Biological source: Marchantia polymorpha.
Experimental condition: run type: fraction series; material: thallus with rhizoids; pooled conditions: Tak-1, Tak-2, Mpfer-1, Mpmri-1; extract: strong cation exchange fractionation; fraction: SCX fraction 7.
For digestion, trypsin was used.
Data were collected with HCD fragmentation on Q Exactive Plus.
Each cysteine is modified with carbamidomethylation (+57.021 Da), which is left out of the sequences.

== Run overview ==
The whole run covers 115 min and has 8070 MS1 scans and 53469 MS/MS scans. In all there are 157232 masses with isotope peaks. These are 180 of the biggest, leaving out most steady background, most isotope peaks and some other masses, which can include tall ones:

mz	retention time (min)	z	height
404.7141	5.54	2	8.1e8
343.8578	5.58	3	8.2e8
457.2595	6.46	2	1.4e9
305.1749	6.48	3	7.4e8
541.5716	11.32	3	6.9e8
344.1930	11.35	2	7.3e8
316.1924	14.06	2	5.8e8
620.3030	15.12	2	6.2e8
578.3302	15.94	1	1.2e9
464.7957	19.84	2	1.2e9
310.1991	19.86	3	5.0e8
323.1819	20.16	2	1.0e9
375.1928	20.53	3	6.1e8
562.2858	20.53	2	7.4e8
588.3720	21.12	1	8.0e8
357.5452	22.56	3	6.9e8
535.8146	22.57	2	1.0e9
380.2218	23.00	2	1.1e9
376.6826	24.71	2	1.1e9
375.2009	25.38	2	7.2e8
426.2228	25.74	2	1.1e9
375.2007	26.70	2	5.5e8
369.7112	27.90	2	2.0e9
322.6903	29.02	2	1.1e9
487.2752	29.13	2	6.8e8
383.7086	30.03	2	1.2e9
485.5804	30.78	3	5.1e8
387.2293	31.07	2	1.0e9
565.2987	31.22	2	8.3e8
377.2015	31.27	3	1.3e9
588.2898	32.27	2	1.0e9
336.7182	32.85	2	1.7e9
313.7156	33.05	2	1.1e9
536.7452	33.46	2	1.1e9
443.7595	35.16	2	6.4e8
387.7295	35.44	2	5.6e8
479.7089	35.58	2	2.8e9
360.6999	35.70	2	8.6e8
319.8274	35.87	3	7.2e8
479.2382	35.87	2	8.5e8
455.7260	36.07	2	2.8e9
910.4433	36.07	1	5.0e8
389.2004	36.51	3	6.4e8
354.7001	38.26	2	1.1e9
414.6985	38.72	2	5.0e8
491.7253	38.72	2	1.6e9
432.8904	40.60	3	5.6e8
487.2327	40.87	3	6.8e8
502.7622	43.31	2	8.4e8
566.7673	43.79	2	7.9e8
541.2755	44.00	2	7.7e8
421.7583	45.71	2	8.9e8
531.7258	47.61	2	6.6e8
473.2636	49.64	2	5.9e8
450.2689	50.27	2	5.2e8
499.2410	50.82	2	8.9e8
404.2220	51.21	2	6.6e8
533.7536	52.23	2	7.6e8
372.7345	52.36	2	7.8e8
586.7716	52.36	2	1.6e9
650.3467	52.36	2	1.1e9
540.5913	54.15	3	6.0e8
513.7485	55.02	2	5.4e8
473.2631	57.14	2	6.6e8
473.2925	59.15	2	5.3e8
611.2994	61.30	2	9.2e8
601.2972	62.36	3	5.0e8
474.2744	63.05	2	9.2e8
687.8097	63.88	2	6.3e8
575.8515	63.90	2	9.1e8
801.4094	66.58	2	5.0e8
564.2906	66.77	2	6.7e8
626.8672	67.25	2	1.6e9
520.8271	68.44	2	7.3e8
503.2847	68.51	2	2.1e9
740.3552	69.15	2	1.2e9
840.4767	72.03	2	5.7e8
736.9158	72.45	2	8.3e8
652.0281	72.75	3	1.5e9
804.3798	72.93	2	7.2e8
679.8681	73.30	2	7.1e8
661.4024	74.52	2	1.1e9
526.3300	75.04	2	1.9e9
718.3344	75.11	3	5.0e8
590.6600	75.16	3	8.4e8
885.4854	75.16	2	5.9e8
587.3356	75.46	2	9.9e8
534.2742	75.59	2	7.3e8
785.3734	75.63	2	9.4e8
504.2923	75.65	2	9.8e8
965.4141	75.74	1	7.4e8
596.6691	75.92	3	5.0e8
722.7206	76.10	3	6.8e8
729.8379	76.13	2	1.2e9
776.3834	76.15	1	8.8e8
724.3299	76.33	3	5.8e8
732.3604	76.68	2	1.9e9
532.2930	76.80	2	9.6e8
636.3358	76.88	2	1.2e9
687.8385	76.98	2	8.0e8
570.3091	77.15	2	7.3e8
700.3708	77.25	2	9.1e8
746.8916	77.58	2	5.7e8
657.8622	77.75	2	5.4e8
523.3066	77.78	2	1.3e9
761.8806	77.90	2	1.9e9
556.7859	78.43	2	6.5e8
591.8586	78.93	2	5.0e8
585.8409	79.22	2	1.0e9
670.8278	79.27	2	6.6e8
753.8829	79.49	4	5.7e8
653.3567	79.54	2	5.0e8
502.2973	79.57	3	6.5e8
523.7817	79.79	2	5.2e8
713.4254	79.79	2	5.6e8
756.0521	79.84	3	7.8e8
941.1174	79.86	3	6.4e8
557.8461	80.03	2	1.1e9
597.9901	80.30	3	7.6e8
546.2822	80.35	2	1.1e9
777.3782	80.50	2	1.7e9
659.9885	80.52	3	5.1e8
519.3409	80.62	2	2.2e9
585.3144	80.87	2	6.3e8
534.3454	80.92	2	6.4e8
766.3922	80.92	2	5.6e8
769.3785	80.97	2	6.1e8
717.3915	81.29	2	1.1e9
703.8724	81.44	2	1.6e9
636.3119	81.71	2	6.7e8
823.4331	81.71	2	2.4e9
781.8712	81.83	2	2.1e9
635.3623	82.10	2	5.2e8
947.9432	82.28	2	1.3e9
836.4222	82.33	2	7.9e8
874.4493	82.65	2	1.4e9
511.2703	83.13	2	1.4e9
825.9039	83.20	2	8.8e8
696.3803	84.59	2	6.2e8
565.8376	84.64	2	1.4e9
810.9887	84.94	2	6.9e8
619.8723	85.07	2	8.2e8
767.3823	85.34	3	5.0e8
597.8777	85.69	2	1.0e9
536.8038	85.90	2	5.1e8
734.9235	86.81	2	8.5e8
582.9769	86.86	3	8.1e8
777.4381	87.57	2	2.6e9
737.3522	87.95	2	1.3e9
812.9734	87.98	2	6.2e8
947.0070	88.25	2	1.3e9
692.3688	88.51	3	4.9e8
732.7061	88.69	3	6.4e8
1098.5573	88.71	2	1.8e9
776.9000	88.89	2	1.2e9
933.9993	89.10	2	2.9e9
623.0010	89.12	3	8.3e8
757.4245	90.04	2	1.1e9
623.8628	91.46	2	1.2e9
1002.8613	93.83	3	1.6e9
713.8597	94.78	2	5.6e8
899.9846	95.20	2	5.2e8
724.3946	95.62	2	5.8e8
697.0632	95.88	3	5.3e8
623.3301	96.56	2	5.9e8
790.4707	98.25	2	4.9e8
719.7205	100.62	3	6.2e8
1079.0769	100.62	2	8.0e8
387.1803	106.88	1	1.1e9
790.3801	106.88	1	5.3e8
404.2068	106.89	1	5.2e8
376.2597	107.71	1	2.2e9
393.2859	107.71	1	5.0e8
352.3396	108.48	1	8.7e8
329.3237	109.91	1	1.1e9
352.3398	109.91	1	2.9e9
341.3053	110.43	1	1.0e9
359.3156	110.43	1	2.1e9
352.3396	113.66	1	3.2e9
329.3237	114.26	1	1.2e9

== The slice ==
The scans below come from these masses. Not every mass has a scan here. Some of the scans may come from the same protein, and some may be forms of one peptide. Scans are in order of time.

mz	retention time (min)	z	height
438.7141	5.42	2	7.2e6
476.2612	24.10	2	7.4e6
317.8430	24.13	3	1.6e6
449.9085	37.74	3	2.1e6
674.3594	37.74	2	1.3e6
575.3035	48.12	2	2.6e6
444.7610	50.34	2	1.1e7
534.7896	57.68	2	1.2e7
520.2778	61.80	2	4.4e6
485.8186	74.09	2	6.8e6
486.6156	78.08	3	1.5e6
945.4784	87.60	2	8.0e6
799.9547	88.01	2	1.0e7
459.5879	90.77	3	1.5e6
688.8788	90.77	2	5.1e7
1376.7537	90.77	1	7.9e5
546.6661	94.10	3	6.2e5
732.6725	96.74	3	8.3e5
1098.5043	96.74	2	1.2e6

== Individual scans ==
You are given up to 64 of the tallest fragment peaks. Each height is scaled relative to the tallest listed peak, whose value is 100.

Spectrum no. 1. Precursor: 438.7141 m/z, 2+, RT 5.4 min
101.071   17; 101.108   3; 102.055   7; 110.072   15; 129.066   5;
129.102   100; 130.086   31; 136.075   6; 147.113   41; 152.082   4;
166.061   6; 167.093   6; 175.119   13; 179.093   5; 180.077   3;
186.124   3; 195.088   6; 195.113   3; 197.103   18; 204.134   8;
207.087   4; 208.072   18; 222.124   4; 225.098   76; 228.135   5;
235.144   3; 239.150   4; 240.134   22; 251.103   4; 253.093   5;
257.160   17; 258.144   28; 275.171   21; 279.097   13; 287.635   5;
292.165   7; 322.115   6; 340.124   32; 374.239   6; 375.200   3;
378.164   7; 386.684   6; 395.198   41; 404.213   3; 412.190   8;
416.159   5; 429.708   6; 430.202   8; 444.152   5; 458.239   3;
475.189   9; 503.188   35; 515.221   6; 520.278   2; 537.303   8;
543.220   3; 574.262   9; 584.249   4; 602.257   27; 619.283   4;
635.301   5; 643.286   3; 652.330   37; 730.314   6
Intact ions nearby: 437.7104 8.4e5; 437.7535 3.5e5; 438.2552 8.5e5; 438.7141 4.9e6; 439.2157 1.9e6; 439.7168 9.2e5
ID: SHDYVQK [99%]
Protein: Signal recognition particle subunit SRP68 (Mp_1g14730, A0AAF6AQ81)
Assignments: {"Imm-Q": 101.071, "Imm-K": 101.108, "Imm-H": 110.072, "y1-H2O": 129.102, "y1-NH3": 130.086, "Imm-Y": 136.075, "y1": 147.113, "a2": 197.103, "b2-H2O": 207.087, "b2": 225.098, "internal-VQ": 228.135, "internal-DY-CO": 251.103, "internal-HD": 253.093, "y2-H2O": 257.160, "y2-NH3": 258.144, "y2": 275.171, "internal-DY": 279.097, "b3-H2O": 322.115, "b3": 340.124, "y3": 374.239, "internal-DYV": 378.164, "y6-NH3^2": 386.684, "y6^2": 395.198, "internal-HDY": 416.159, "precursor-H2O^2": 429.708, "precursor-NH3^2": 430.202, "b4": 503.188, "internal-HDYV": 515.221, "y4-NH3": 520.278, "y4": 537.303, "a5": 574.262, "b5-H2O": 584.249, "b5": 602.257, "y5-NH3": 635.301, "y5": 652.330, "b6": 730.314}

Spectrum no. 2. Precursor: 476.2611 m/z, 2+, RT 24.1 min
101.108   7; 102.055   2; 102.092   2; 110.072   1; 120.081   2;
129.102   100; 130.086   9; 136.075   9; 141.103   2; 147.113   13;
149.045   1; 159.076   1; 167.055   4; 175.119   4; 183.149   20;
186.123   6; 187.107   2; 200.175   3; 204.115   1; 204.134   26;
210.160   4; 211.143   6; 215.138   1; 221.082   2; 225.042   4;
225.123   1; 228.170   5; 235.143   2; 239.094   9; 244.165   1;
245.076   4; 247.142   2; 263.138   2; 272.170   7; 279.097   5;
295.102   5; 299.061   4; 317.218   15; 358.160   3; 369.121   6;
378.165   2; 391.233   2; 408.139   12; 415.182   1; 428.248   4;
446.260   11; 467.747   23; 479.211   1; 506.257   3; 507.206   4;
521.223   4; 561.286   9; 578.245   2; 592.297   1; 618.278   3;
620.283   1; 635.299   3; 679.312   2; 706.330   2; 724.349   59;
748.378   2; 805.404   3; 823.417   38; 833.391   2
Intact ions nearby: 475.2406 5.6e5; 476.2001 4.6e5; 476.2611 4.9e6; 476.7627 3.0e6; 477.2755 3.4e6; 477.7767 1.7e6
ID: KVYDELGK [99%]
Protein: Signal recognition particle subunit SRP68 (Mp_1g14730, A0AAF6AQ81)
Assignments: {"a1": 101.108, "Imm-E": 102.055, "y1-H2O": 129.102, "y1-NH3": 130.086, "Imm-Y": 136.075, "y1": 147.113, "y2-H2O": 186.123, "y2-NH3": 187.107, "a2": 200.175, "y2": 204.134, "b2-H2O": 210.160, "b2-NH3": 211.143, "b2": 228.170, "internal-VY-CO": 235.143, "internal-DE": 245.076, "internal-VY": 263.138, "internal-YD": 279.097, "y3": 317.218, "internal-DEL": 358.160, "internal-VYD": 378.165, "b3": 391.233, "internal-YDE": 408.139, "internal-DELG": 415.182, "y4-H2O": 428.248, "y4": 446.260, "precursor-NH3^2": 467.747, "b4": 506.257, "internal-VYDE": 507.206, "internal-YDEL": 521.223, "y5": 561.286, "b5-NH3": 618.278, "b5": 635.299, "y6": 724.349, "b7": 805.404, "y7": 823.417}

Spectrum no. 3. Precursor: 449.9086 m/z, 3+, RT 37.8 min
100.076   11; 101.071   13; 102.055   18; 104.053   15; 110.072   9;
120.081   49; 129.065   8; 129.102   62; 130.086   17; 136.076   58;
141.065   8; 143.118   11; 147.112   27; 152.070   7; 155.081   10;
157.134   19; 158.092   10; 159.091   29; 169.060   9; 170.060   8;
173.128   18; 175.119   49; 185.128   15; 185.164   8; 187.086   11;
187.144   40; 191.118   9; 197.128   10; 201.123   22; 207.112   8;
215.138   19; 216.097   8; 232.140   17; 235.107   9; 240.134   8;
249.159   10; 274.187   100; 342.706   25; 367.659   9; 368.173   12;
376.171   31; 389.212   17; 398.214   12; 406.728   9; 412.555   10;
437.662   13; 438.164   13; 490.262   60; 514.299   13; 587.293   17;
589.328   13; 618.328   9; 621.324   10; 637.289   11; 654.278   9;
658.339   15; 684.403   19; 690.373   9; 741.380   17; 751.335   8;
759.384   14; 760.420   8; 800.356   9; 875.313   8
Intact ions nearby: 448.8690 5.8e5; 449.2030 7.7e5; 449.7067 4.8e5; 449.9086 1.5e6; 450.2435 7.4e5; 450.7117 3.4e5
ID: KEISEATVTDVR [99%]
Protein: Signal recognition particle subunit SRP68 (Mp_1g14730, A0AAF6AQ81)
Assignments: {"Imm-E": 102.055, "y1-NH3": 158.092, "y1": 175.119, "b2-H2O": 240.134, "y2": 274.187, "y3": 389.212, "y4": 490.262, "b5": 587.293, "y5": 589.328, "b6": 658.339, "y6": 690.373, "b7-H2O": 741.380, "b7": 759.384}

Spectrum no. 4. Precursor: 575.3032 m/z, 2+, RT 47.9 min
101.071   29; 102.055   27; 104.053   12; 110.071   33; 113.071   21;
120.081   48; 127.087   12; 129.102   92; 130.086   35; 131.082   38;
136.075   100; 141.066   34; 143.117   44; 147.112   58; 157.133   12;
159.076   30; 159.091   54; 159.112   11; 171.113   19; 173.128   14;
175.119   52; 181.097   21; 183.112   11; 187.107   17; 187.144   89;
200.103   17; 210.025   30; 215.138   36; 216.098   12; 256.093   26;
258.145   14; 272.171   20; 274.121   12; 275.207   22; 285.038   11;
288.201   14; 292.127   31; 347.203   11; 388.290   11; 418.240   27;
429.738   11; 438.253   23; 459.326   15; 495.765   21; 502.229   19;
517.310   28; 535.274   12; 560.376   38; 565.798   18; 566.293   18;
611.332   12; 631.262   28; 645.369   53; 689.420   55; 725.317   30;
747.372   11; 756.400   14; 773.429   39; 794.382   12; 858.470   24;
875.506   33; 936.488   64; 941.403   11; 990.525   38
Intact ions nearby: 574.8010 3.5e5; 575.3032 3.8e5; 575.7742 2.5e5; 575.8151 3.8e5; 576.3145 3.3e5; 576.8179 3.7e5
ID: GTDWETALKK at M+1 [99%]
Protein: Signal recognition particle subunit SRP68 (Mp_1g14730, A0AAF6AQ81)
Assignments: {"Imm-E": 102.055, "y1-H2O": 129.102, "y1-NH3": 130.086, "a2": 131.082, "b2-H2O": 141.066, "y1": 147.112, "b2": 159.076, "Imm-W": 159.091, "b3-H2O": 256.093, "y2": 275.207, "y3": 388.290, "y7-NH3^2": 429.738, "y7^2": 438.253, "y4": 459.326, "y8^2": 495.765, "y5": 560.376, "precursor-H2O^2": 565.798, "y6": 689.420, "y7-NH3": 858.470, "y8": 990.525}

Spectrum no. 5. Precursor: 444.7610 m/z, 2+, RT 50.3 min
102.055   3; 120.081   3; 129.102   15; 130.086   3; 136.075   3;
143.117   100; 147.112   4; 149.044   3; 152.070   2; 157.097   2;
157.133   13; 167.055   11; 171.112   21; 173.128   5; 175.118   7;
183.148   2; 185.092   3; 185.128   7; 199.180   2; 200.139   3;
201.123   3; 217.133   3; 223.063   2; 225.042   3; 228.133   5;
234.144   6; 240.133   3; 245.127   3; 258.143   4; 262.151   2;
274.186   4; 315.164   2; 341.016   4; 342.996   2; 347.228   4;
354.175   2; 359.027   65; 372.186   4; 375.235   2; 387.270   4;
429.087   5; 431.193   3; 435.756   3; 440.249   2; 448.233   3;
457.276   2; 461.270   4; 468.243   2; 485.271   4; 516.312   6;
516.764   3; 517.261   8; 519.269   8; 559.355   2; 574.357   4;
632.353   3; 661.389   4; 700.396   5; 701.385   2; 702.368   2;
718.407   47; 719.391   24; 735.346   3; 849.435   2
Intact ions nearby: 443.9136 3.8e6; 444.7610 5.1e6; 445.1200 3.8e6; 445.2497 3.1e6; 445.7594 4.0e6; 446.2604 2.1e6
ID: GIGSLNLSK [99%]
Protein: Signal recognition particle subunit SRP68 (Mp_1g14730, A0AAF6AQ81)
Assignments: {"y1-H2O": 129.102, "y1-NH3": 130.086, "a2": 143.117, "y1": 147.112, "b2": 171.112, "internal-SL-CO": 173.128, "a3": 200.139, "internal-SL": 201.123, "b3": 228.133, "y2": 234.144, "internal-IGS-H2O": 240.133, "internal-IGS": 258.143, "b4": 315.164, "y3": 347.228, "internal-GSLN": 372.186, "precursor-H2O^2": 435.756, "y4": 461.270, "y5": 574.357, "y6": 661.389, "y7-H2O": 700.396, "y7-NH3": 701.385, "y7": 718.407}

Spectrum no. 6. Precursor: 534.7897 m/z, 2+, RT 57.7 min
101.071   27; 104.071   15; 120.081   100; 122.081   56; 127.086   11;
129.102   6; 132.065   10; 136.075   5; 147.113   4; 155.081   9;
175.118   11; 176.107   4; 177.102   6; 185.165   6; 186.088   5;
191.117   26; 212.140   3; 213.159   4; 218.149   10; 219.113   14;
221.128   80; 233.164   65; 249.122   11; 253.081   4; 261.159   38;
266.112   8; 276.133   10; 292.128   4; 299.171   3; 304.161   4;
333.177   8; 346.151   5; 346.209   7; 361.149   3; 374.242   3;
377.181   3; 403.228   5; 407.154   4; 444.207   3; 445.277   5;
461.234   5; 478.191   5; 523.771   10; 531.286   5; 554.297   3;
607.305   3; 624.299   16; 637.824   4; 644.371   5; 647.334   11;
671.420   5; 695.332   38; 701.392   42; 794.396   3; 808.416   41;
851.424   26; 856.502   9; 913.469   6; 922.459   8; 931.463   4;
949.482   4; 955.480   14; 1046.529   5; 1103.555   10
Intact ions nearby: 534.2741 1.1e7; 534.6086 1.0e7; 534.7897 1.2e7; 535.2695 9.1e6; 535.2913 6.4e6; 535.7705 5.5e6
ID: IFIAYQDAK [99%]
Protein: Signal recognition particle subunit SRP68 (Mp_1g14730, A0AAF6AQ81)
Assignments: {"Imm-Q": 101.071, "Imm-F": 120.081, "y1-H2O": 129.102, "Imm-Y": 136.075, "y1": 147.113, "y2": 218.149, "a2": 233.164, "b2": 261.159, "internal-YQ": 292.128, "y3": 333.177, "b3": 374.242, "internal-YQD": 407.154, "y4-NH3": 444.207, "b4": 445.277, "y4": 461.234, "internal-AYQD": 478.191, "y5": 624.299, "y6": 695.332, "y7": 808.416, "b7": 851.424, "b8": 922.459, "y8": 955.480}
Further peaks fit a co-eluting peptide: FAGFSDVGAAK [z=2] - b2 219.113, b3 276.133, y4 346.209, y7 647.334, y8 794.396

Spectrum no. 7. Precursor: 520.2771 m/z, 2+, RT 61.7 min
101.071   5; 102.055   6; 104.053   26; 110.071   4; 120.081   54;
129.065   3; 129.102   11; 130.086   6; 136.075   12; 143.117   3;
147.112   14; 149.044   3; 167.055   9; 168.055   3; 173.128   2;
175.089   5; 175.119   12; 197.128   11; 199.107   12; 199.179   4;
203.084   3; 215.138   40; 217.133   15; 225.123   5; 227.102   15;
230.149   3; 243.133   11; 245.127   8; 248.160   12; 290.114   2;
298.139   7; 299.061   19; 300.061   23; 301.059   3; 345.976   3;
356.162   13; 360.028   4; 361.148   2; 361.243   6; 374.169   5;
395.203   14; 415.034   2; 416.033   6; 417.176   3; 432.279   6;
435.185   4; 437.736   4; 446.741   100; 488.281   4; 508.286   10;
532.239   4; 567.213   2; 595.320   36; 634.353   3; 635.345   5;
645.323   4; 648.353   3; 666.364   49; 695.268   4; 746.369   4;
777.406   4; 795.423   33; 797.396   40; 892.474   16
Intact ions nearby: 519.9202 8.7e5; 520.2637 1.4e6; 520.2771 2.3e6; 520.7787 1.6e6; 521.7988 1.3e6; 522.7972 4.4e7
ID: FPEAYALTK [99%]
Protein: Signal recognition particle subunit SRP68 (Mp_1g14730, A0AAF6AQ81)
Assignments: {"Imm-E": 102.055, "Imm-F": 120.081, "y1-H2O": 129.102, "y1-NH3": 130.086, "Imm-Y": 136.075, "y1": 147.112, "internal-LT-H2O": 197.128, "internal-PE-CO": 199.107, "internal-LT": 215.138, "a2": 217.133, "internal-PE": 227.102, "y2-H2O": 230.149, "b2": 245.127, "y2": 248.160, "internal-PEA": 298.139, "b3-H2O": 356.162, "y3": 361.243, "b3": 374.169, "y4": 432.279, "internal-EAYA": 435.185, "y8-H2O^2": 437.736, "y8^2": 446.741, "internal-PEAYA": 532.239, "internal-PEAYAL": 645.323, "y7-H2O": 777.406, "y7": 795.423, "y8": 892.474}

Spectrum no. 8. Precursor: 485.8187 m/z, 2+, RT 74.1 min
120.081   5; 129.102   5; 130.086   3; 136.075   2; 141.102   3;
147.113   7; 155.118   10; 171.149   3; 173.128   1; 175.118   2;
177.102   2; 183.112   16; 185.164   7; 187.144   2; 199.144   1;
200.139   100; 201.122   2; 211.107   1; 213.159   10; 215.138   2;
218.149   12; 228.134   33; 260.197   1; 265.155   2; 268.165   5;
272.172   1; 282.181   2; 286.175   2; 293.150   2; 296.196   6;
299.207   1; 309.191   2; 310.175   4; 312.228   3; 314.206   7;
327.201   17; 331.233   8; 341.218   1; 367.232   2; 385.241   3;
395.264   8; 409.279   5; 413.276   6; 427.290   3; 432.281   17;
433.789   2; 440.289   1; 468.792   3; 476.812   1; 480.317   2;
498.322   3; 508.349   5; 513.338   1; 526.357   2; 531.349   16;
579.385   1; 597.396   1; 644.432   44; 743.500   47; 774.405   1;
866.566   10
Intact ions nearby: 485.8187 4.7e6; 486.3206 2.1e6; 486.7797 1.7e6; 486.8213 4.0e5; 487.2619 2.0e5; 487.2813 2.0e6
ID: NLVLVTIAK [99%]
Protein: Signal recognition particle subunit SRP68 (Mp_1g14730, A0AAF6AQ81)
Assignments: {"y1-H2O": 129.102, "y1-NH3": 130.086, "y1": 147.113, "internal-LV-CO": 185.164, "internal-TI-CO": 187.144, "a2": 200.139, "y2-NH3": 201.122, "b2-NH3": 211.107, "internal-LV": 213.159, "internal-TI": 215.138, "y2": 218.149, "b2": 228.134, "internal-TIA-H2O": 268.165, "internal-TIA": 286.175, "a3": 299.207, "b3-H2O": 309.191, "b3-NH3": 310.175, "internal-VLV": 312.228, "y3-NH3": 314.206, "b3": 327.201, "y3": 331.233, "internal-VTIA": 385.241, "internal-VLVT": 413.276, "internal-LVTI": 427.290, "y4": 432.281, "b4": 440.289, "precursor-H2O^2": 476.812, "y5-H2O": 513.338, "y5": 531.349, "y6": 644.432, "y7": 743.500}

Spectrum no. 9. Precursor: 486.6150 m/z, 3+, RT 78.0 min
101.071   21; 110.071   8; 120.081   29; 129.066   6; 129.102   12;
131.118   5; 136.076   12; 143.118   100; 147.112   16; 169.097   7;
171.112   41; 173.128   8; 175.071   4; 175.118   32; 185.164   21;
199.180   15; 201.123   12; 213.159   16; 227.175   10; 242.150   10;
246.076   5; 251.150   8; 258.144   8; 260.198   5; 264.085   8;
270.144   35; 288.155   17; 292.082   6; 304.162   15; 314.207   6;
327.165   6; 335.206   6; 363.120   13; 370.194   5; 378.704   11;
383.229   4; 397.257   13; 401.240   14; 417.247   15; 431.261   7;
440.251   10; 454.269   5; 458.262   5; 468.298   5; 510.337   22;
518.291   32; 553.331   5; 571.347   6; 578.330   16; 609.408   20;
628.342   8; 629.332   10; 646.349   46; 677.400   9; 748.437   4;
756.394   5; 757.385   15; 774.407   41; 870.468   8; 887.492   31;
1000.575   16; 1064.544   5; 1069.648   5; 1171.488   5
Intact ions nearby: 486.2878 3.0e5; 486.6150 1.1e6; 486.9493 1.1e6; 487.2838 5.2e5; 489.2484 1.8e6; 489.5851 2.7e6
ID: AVSSILLQQTIER [99%]
Protein: Signal recognition particle subunit SRP68 (Mp_1g14730, A0AAF6AQ81)
Assignments: {"Imm-Q": 101.071, "a2": 143.118, "b2": 171.112, "internal-SI-CO": 173.128, "internal-SS": 175.071, "y1": 175.118, "internal-IL-CO": 199.180, "internal-SI": 201.123, "internal-IL": 227.175, "internal-LQ": 242.150, "b3": 258.144, "internal-SSI-H2O": 270.144, "internal-SSI": 288.155, "y2": 304.162, "internal-SIL": 314.207, "b4-H2O": 327.165, "y6-H2O^2": 378.704, "internal-SSIL": 401.240, "y3": 417.247, "b5-H2O": 440.251, "b5": 458.262, "y4": 518.291, "b6-H2O": 553.331, "b6": 571.347, "y5-H2O": 628.342, "y5": 646.349, "y6-H2O": 756.394, "y6-NH3": 757.385, "y6": 774.407, "y7-NH3": 870.468, "y7": 887.492, "y8": 1000.575}

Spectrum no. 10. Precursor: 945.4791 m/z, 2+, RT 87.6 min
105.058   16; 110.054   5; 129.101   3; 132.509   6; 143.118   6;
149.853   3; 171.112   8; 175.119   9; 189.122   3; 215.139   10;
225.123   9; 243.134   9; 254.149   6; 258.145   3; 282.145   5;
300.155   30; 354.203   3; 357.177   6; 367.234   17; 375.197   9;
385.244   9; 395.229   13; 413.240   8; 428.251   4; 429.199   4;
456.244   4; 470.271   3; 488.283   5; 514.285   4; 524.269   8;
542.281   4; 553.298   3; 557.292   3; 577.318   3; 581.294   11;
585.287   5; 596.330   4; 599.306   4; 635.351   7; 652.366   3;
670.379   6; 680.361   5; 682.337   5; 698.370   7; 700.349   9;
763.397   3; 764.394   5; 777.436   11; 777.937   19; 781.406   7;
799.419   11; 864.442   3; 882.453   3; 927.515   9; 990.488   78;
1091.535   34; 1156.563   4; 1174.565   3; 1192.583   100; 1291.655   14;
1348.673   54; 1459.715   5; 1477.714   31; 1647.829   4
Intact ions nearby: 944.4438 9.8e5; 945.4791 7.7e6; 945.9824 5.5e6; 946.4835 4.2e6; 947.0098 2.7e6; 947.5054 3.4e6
ID: ELGLEGVTTPEEFIAER [99%]
Protein: glycerol-1-phosphatase (AXG93_4492s1150, A0A176W5C1)
Assignments: {"internal-LG-CO": 143.118, "internal-LG": 171.112, "y1": 175.119, "a2": 215.139, "b2-H2O": 225.123, "b2": 243.134, "internal-GVT": 258.145, "b3-H2O": 282.145, "b3": 300.155, "internal-GLEG": 357.177, "y3": 375.197, "a4": 385.244, "b4-H2O": 395.229, "b4": 413.240, "internal-TTPE": 429.199, "y4-H2O": 470.271, "y4": 488.283, "a5": 514.285, "b5-H2O": 524.269, "b5": 542.281, "b6-H2O": 581.294, "b6": 599.306, "y5": 635.351, "a7": 670.379, "b7-H2O": 680.361, "b7": 698.370, "y6": 764.394, "b8-H2O": 781.406, "b8": 799.419, "b9-H2O": 882.453, "y8": 990.488, "y9": 1091.535, "y10-H2O": 1174.565, "y10": 1192.583, "y11": 1291.655, "y12": 1348.673, "y13-H2O": 1459.715, "y13": 1477.714, "y15": 1647.829}

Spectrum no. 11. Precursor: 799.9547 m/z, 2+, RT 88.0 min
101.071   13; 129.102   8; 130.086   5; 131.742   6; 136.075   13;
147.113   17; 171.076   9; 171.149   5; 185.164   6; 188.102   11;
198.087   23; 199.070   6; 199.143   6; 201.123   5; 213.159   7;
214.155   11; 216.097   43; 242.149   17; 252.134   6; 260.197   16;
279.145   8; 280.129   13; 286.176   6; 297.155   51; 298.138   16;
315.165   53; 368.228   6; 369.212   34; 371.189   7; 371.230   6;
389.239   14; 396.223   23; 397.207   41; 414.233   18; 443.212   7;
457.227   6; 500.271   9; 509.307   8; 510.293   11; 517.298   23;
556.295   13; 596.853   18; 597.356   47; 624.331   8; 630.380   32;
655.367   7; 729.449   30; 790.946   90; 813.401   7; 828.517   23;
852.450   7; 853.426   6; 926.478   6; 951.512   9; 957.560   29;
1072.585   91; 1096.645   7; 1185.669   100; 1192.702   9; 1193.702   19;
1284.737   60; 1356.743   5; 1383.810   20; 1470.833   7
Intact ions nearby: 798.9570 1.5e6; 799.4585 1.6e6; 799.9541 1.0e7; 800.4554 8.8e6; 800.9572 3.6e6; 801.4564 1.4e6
ID: QSVVLDEVVLQELK [99%]
Protein: Signal recognition particle subunit SRP68 (Mp_1g14730, A0AAF6AQ81)
Assignments: {"a1": 101.071, "y1-H2O": 129.102, "y1-NH3": 130.086, "y1": 147.113, "internal-VV-CO": 171.149, "internal-VL-CO": 185.164, "a2": 188.102, "b2-H2O": 198.087, "b2-NH3": 199.070, "internal-VV": 199.143, "internal-VL": 213.159, "internal-LQ-CO": 214.155, "b2": 216.097, "internal-LQ": 242.149, "y2": 260.197, "internal-SVV": 286.176, "b3-H2O": 297.155, "b3-NH3": 298.138, "b3": 315.165, "internal-LQE": 371.189, "y3-H2O": 371.230, "y3": 389.239, "b4-H2O": 396.223, "b4-NH3": 397.207, "b4": 414.233, "internal-DEVV": 443.212, "internal-VLDE": 457.227, "y4-NH3": 500.271, "b5-H2O": 509.307, "b5-NH3": 510.293, "y4": 517.298, "b6-H2O": 624.331, "y5": 630.380, "y6": 729.449, "precursor-H2O^2": 790.946, "y7": 828.517, "b8-H2O": 852.450, "b8-NH3": 853.426, "b9-H2O": 951.512, "y8": 957.560, "y9": 1072.585, "y10": 1185.669, "y11": 1284.737, "y12": 1383.810, "y13": 1470.833}

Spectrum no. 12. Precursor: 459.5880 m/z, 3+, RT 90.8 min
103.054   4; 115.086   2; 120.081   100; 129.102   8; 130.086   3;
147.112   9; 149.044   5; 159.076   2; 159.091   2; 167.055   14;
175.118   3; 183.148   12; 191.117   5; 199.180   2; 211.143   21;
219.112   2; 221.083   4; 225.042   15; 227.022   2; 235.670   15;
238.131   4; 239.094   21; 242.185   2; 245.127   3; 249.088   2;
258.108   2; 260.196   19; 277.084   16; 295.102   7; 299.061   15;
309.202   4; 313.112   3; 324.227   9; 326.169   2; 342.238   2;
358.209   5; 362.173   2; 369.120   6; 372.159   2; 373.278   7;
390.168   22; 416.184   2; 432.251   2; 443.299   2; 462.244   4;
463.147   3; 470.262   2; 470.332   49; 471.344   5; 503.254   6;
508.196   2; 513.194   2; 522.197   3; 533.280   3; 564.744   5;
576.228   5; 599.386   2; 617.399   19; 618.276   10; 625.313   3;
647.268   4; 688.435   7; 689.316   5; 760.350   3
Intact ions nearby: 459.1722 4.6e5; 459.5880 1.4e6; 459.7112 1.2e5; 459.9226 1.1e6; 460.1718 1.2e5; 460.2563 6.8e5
ID: M[Oxidation]ELIDAAFPLLK [99%]
Protein: Malate dehydrogenase (AXG93_2557s1030, A0A176WUC7)
Assignments: {"Imm-F": 120.081, "y1-H2O": 129.102, "y1-NH3": 130.086, "y1": 147.112, "internal-PL-CO": 183.148, "internal-AF-CO": 191.117, "internal-PL": 211.143, "internal-AF": 219.112, "y4^2": 235.670, "y2-H2O": 242.185, "internal-FP": 245.127, "a2": 249.088, "internal-DAA": 258.108, "y2": 260.196, "b2": 277.084, "y5^2": 309.202, "internal-PLL": 324.227, "b3-CH4SO": 326.169, "internal-FPL": 358.209, "a3": 362.173, "b3-H2O": 372.159, "y3": 373.278, "b3": 390.168, "y4": 470.332, "b4": 503.254, "y5": 617.399, "b5": 618.276, "b6-CH4SO": 625.313, "y6": 688.435, "b6": 689.316, "b7": 760.350}

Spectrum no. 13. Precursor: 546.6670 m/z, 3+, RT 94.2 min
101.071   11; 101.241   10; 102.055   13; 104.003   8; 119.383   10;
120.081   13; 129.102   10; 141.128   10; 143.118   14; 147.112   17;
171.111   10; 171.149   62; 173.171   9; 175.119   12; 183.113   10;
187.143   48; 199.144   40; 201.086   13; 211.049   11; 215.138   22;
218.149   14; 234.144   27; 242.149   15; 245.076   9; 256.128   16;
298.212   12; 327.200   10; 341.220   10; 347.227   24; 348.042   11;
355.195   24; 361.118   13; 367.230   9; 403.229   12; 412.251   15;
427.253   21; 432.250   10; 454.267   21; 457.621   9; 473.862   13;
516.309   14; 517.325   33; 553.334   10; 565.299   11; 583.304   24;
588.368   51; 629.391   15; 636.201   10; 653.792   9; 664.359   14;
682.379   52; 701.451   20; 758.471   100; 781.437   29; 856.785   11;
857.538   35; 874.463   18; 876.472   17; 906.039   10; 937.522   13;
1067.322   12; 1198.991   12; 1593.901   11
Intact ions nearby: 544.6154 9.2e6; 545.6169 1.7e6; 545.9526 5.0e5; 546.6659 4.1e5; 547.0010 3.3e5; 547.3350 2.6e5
ID: VVVEPSAVVGLAAVLSK [99%]
Protein: Serine racemase (AXG93_138s1230, A0A176VNF8)
Assignments: {"Imm-E": 102.055, "y1-H2O": 129.102, "internal-AV-CO": 143.118, "y1": 147.112, "internal-AV": 171.111, "a2": 171.149, "b2": 199.144, "y4-NH3^2": 215.138, "y2": 234.144, "internal-GLA": 242.149, "internal-PSA": 256.128, "b3": 298.212, "internal-AVVG": 327.200, "y3": 347.227, "internal-PSAV": 355.195, "b4": 427.253, "internal-PSAVV": 454.267, "y5": 517.325, "y6": 588.368, "b7-H2O": 664.359, "b7": 682.379, "y7": 701.451, "y8": 758.471, "b8": 781.437, "y9": 857.538, "b10": 937.522}

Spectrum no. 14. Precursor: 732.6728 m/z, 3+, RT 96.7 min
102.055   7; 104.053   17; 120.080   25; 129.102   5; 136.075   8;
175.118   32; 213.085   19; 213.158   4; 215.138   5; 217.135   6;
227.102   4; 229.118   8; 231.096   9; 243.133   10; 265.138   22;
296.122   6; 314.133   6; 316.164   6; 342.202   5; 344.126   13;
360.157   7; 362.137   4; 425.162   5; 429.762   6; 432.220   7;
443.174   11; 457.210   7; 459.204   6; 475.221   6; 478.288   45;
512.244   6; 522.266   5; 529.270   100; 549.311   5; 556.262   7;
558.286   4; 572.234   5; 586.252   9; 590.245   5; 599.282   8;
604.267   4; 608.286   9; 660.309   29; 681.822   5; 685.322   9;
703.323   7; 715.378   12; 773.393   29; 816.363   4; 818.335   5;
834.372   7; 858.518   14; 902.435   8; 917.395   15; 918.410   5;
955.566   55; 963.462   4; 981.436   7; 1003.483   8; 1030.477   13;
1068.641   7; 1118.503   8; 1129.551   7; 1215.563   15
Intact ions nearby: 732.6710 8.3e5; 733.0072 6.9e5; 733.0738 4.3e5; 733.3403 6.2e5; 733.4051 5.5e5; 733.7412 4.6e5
ID: ETMLEVMFPDTELMPGAER [99%]
Protein: glycerol-1-phosphatase (AXG93_4492s1150, A0A176W5C1)
Assignments: {"a1": 102.055, "Imm-M": 104.053, "Imm-F": 120.080, "y1": 175.118, "b2-H2O": 213.085, "internal-LE-CO": 215.138, "internal-EV": 229.118, "b2": 231.096, "internal-LE": 243.133, "y5^2": 265.138, "internal-PDT-H2O": 296.122, "internal-PDT": 314.133, "internal-LEV": 342.202, "b3-H2O": 344.126, "internal-EVM": 360.157, "b3": 362.137, "y4": 432.220, "internal-PDTE": 443.174, "b4-H2O": 457.210, "internal-DTEL": 459.204, "b4": 475.221, "y5-NH3": 512.244, "y5": 529.270, "internal-PDTEL": 556.262, "b5-H2O": 586.252, "y11-H2O^2": 599.282, "b5": 604.267, "y11^2": 608.286, "y6": 660.309, "y12^2": 681.822, "b6-H2O": 685.322, "b6": 703.323, "y7": 773.393, "b7-H2O": 816.363, "b7": 834.372, "y8": 902.435, "b8": 981.436, "y9": 1003.483, "y10": 1118.503, "y11": 1215.563}

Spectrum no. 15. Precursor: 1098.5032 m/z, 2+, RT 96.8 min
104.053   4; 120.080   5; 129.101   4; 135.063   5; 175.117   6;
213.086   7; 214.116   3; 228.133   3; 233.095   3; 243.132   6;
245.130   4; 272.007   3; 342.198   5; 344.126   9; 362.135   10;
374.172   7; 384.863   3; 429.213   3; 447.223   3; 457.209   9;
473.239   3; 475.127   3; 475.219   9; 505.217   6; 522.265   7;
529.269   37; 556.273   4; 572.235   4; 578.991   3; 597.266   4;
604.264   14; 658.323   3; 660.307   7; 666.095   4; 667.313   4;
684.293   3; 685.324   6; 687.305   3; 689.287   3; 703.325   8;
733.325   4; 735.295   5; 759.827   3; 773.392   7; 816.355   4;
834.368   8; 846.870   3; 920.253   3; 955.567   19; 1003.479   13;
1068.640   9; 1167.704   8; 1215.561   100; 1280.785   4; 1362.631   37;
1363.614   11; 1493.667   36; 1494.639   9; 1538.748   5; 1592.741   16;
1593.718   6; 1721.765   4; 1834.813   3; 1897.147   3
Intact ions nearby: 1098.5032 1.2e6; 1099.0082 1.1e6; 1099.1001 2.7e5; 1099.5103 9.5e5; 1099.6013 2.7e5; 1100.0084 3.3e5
The same neutral mass as scan 14, at another charge and at about the same time. The peaks in common include scan 14's b6, b7, y1, y5, y6, y7, y9 and y11.
ID: ETMLEVMFPDTELMPGAER [99%]
Protein: glycerol-1-phosphatase (AXG93_4492s1150, A0A176W5C1)
Assignments: {"Imm-M": 104.053, "Imm-F": 120.080, "y1": 175.117, "b2-H2O": 213.086, "internal-TM": 233.095, "internal-LE": 243.132, "internal-ML": 245.130, "internal-LEV": 342.198, "b3-H2O": 344.126, "b3": 362.135, "internal-MLE": 374.172, "a4": 447.223, "b4-H2O": 457.209, "internal-MLEV": 473.239, "b4": 475.219, "y5": 529.269, "b5": 604.264, "y6": 660.307, "b6-H2O": 685.324, "b6": 703.325, "y7": 773.392, "b7-H2O": 816.355, "b7": 834.368, "y9": 1003.479, "y11": 1215.561, "y12": 1362.631, "y13": 1493.667, "y14": 1592.741, "y15": 1721.765}

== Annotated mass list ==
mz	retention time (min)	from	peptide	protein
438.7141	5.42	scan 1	SHDYVQK	Signal recognition particle subunit SRP68 (A0AAF6AQ81)
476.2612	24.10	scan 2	KVYDELGK	Signal recognition particle subunit SRP68 (A0AAF6AQ81)
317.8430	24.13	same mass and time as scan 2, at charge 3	KVYDELGK	Signal recognition particle subunit SRP68 (A0AAF6AQ81)
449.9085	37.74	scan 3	KEISEATVTDVR	Signal recognition particle subunit SRP68 (A0AAF6AQ81)
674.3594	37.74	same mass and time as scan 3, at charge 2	KEISEATVTDVR	Signal recognition particle subunit SRP68 (A0AAF6AQ81)
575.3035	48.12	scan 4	GTDWETALKK at M+1	Signal recognition particle subunit SRP68 (A0AAF6AQ81)
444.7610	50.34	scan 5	GIGSLNLSK	Signal recognition particle subunit SRP68 (A0AAF6AQ81)
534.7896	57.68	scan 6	IFIAYQDAK	Signal recognition particle subunit SRP68 (A0AAF6AQ81)
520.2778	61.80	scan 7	FPEAYALTK	Signal recognition particle subunit SRP68 (A0AAF6AQ81)
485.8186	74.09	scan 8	NLVLVTIAK	Signal recognition particle subunit SRP68 (A0AAF6AQ81)
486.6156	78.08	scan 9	AVSSILLQQTIER	Signal recognition particle subunit SRP68 (A0AAF6AQ81)
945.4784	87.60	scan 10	ELGLEGVTTPEEFIAER	glycerol-1-phosphatase (A0A176W5C1)
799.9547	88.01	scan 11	QSVVLDEVVLQELK	Signal recognition particle subunit SRP68 (A0AAF6AQ81)
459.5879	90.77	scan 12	M[Oxidation]ELIDAAFPLLK	Malate dehydrogenase (A0A176WUC7)
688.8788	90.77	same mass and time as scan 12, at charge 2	M[Oxidation]ELIDAAFPLLK	Malate dehydrogenase (A0A176WUC7)
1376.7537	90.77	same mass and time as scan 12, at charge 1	M[Oxidation]ELIDAAFPLLK	Malate dehydrogenase (A0A176WUC7)
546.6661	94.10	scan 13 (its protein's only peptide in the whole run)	VVVEPSAVVGLAAVLSK	Serine racemase (A0A176VNF8) (rests on one peptide)
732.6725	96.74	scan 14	ETMLEVMFPDTELMPGAER	glycerol-1-phosphatase (A0A176W5C1)
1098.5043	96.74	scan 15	ETMLEVMFPDTELMPGAER	glycerol-1-phosphatase (A0A176W5C1)

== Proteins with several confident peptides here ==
- Scans 1, 2, 3, 4, 5, 6, 7, 8, 9 and 11: 10 peptides of Signal recognition particle subunit SRP68 (Mp_1g14730, A0AAF6AQ81). These scans cover residues 70-81, 161-170, 176-183, 303-311, 337-358, 442-450, 465-478 and 502-517 of its 601 residues.
- Scans 10, 14 and 15: 2 peptides of glycerol-1-phosphatase (AXG93_4492s1150, A0A176W5C1). These scans cover residues 66-101 of its 234 residues.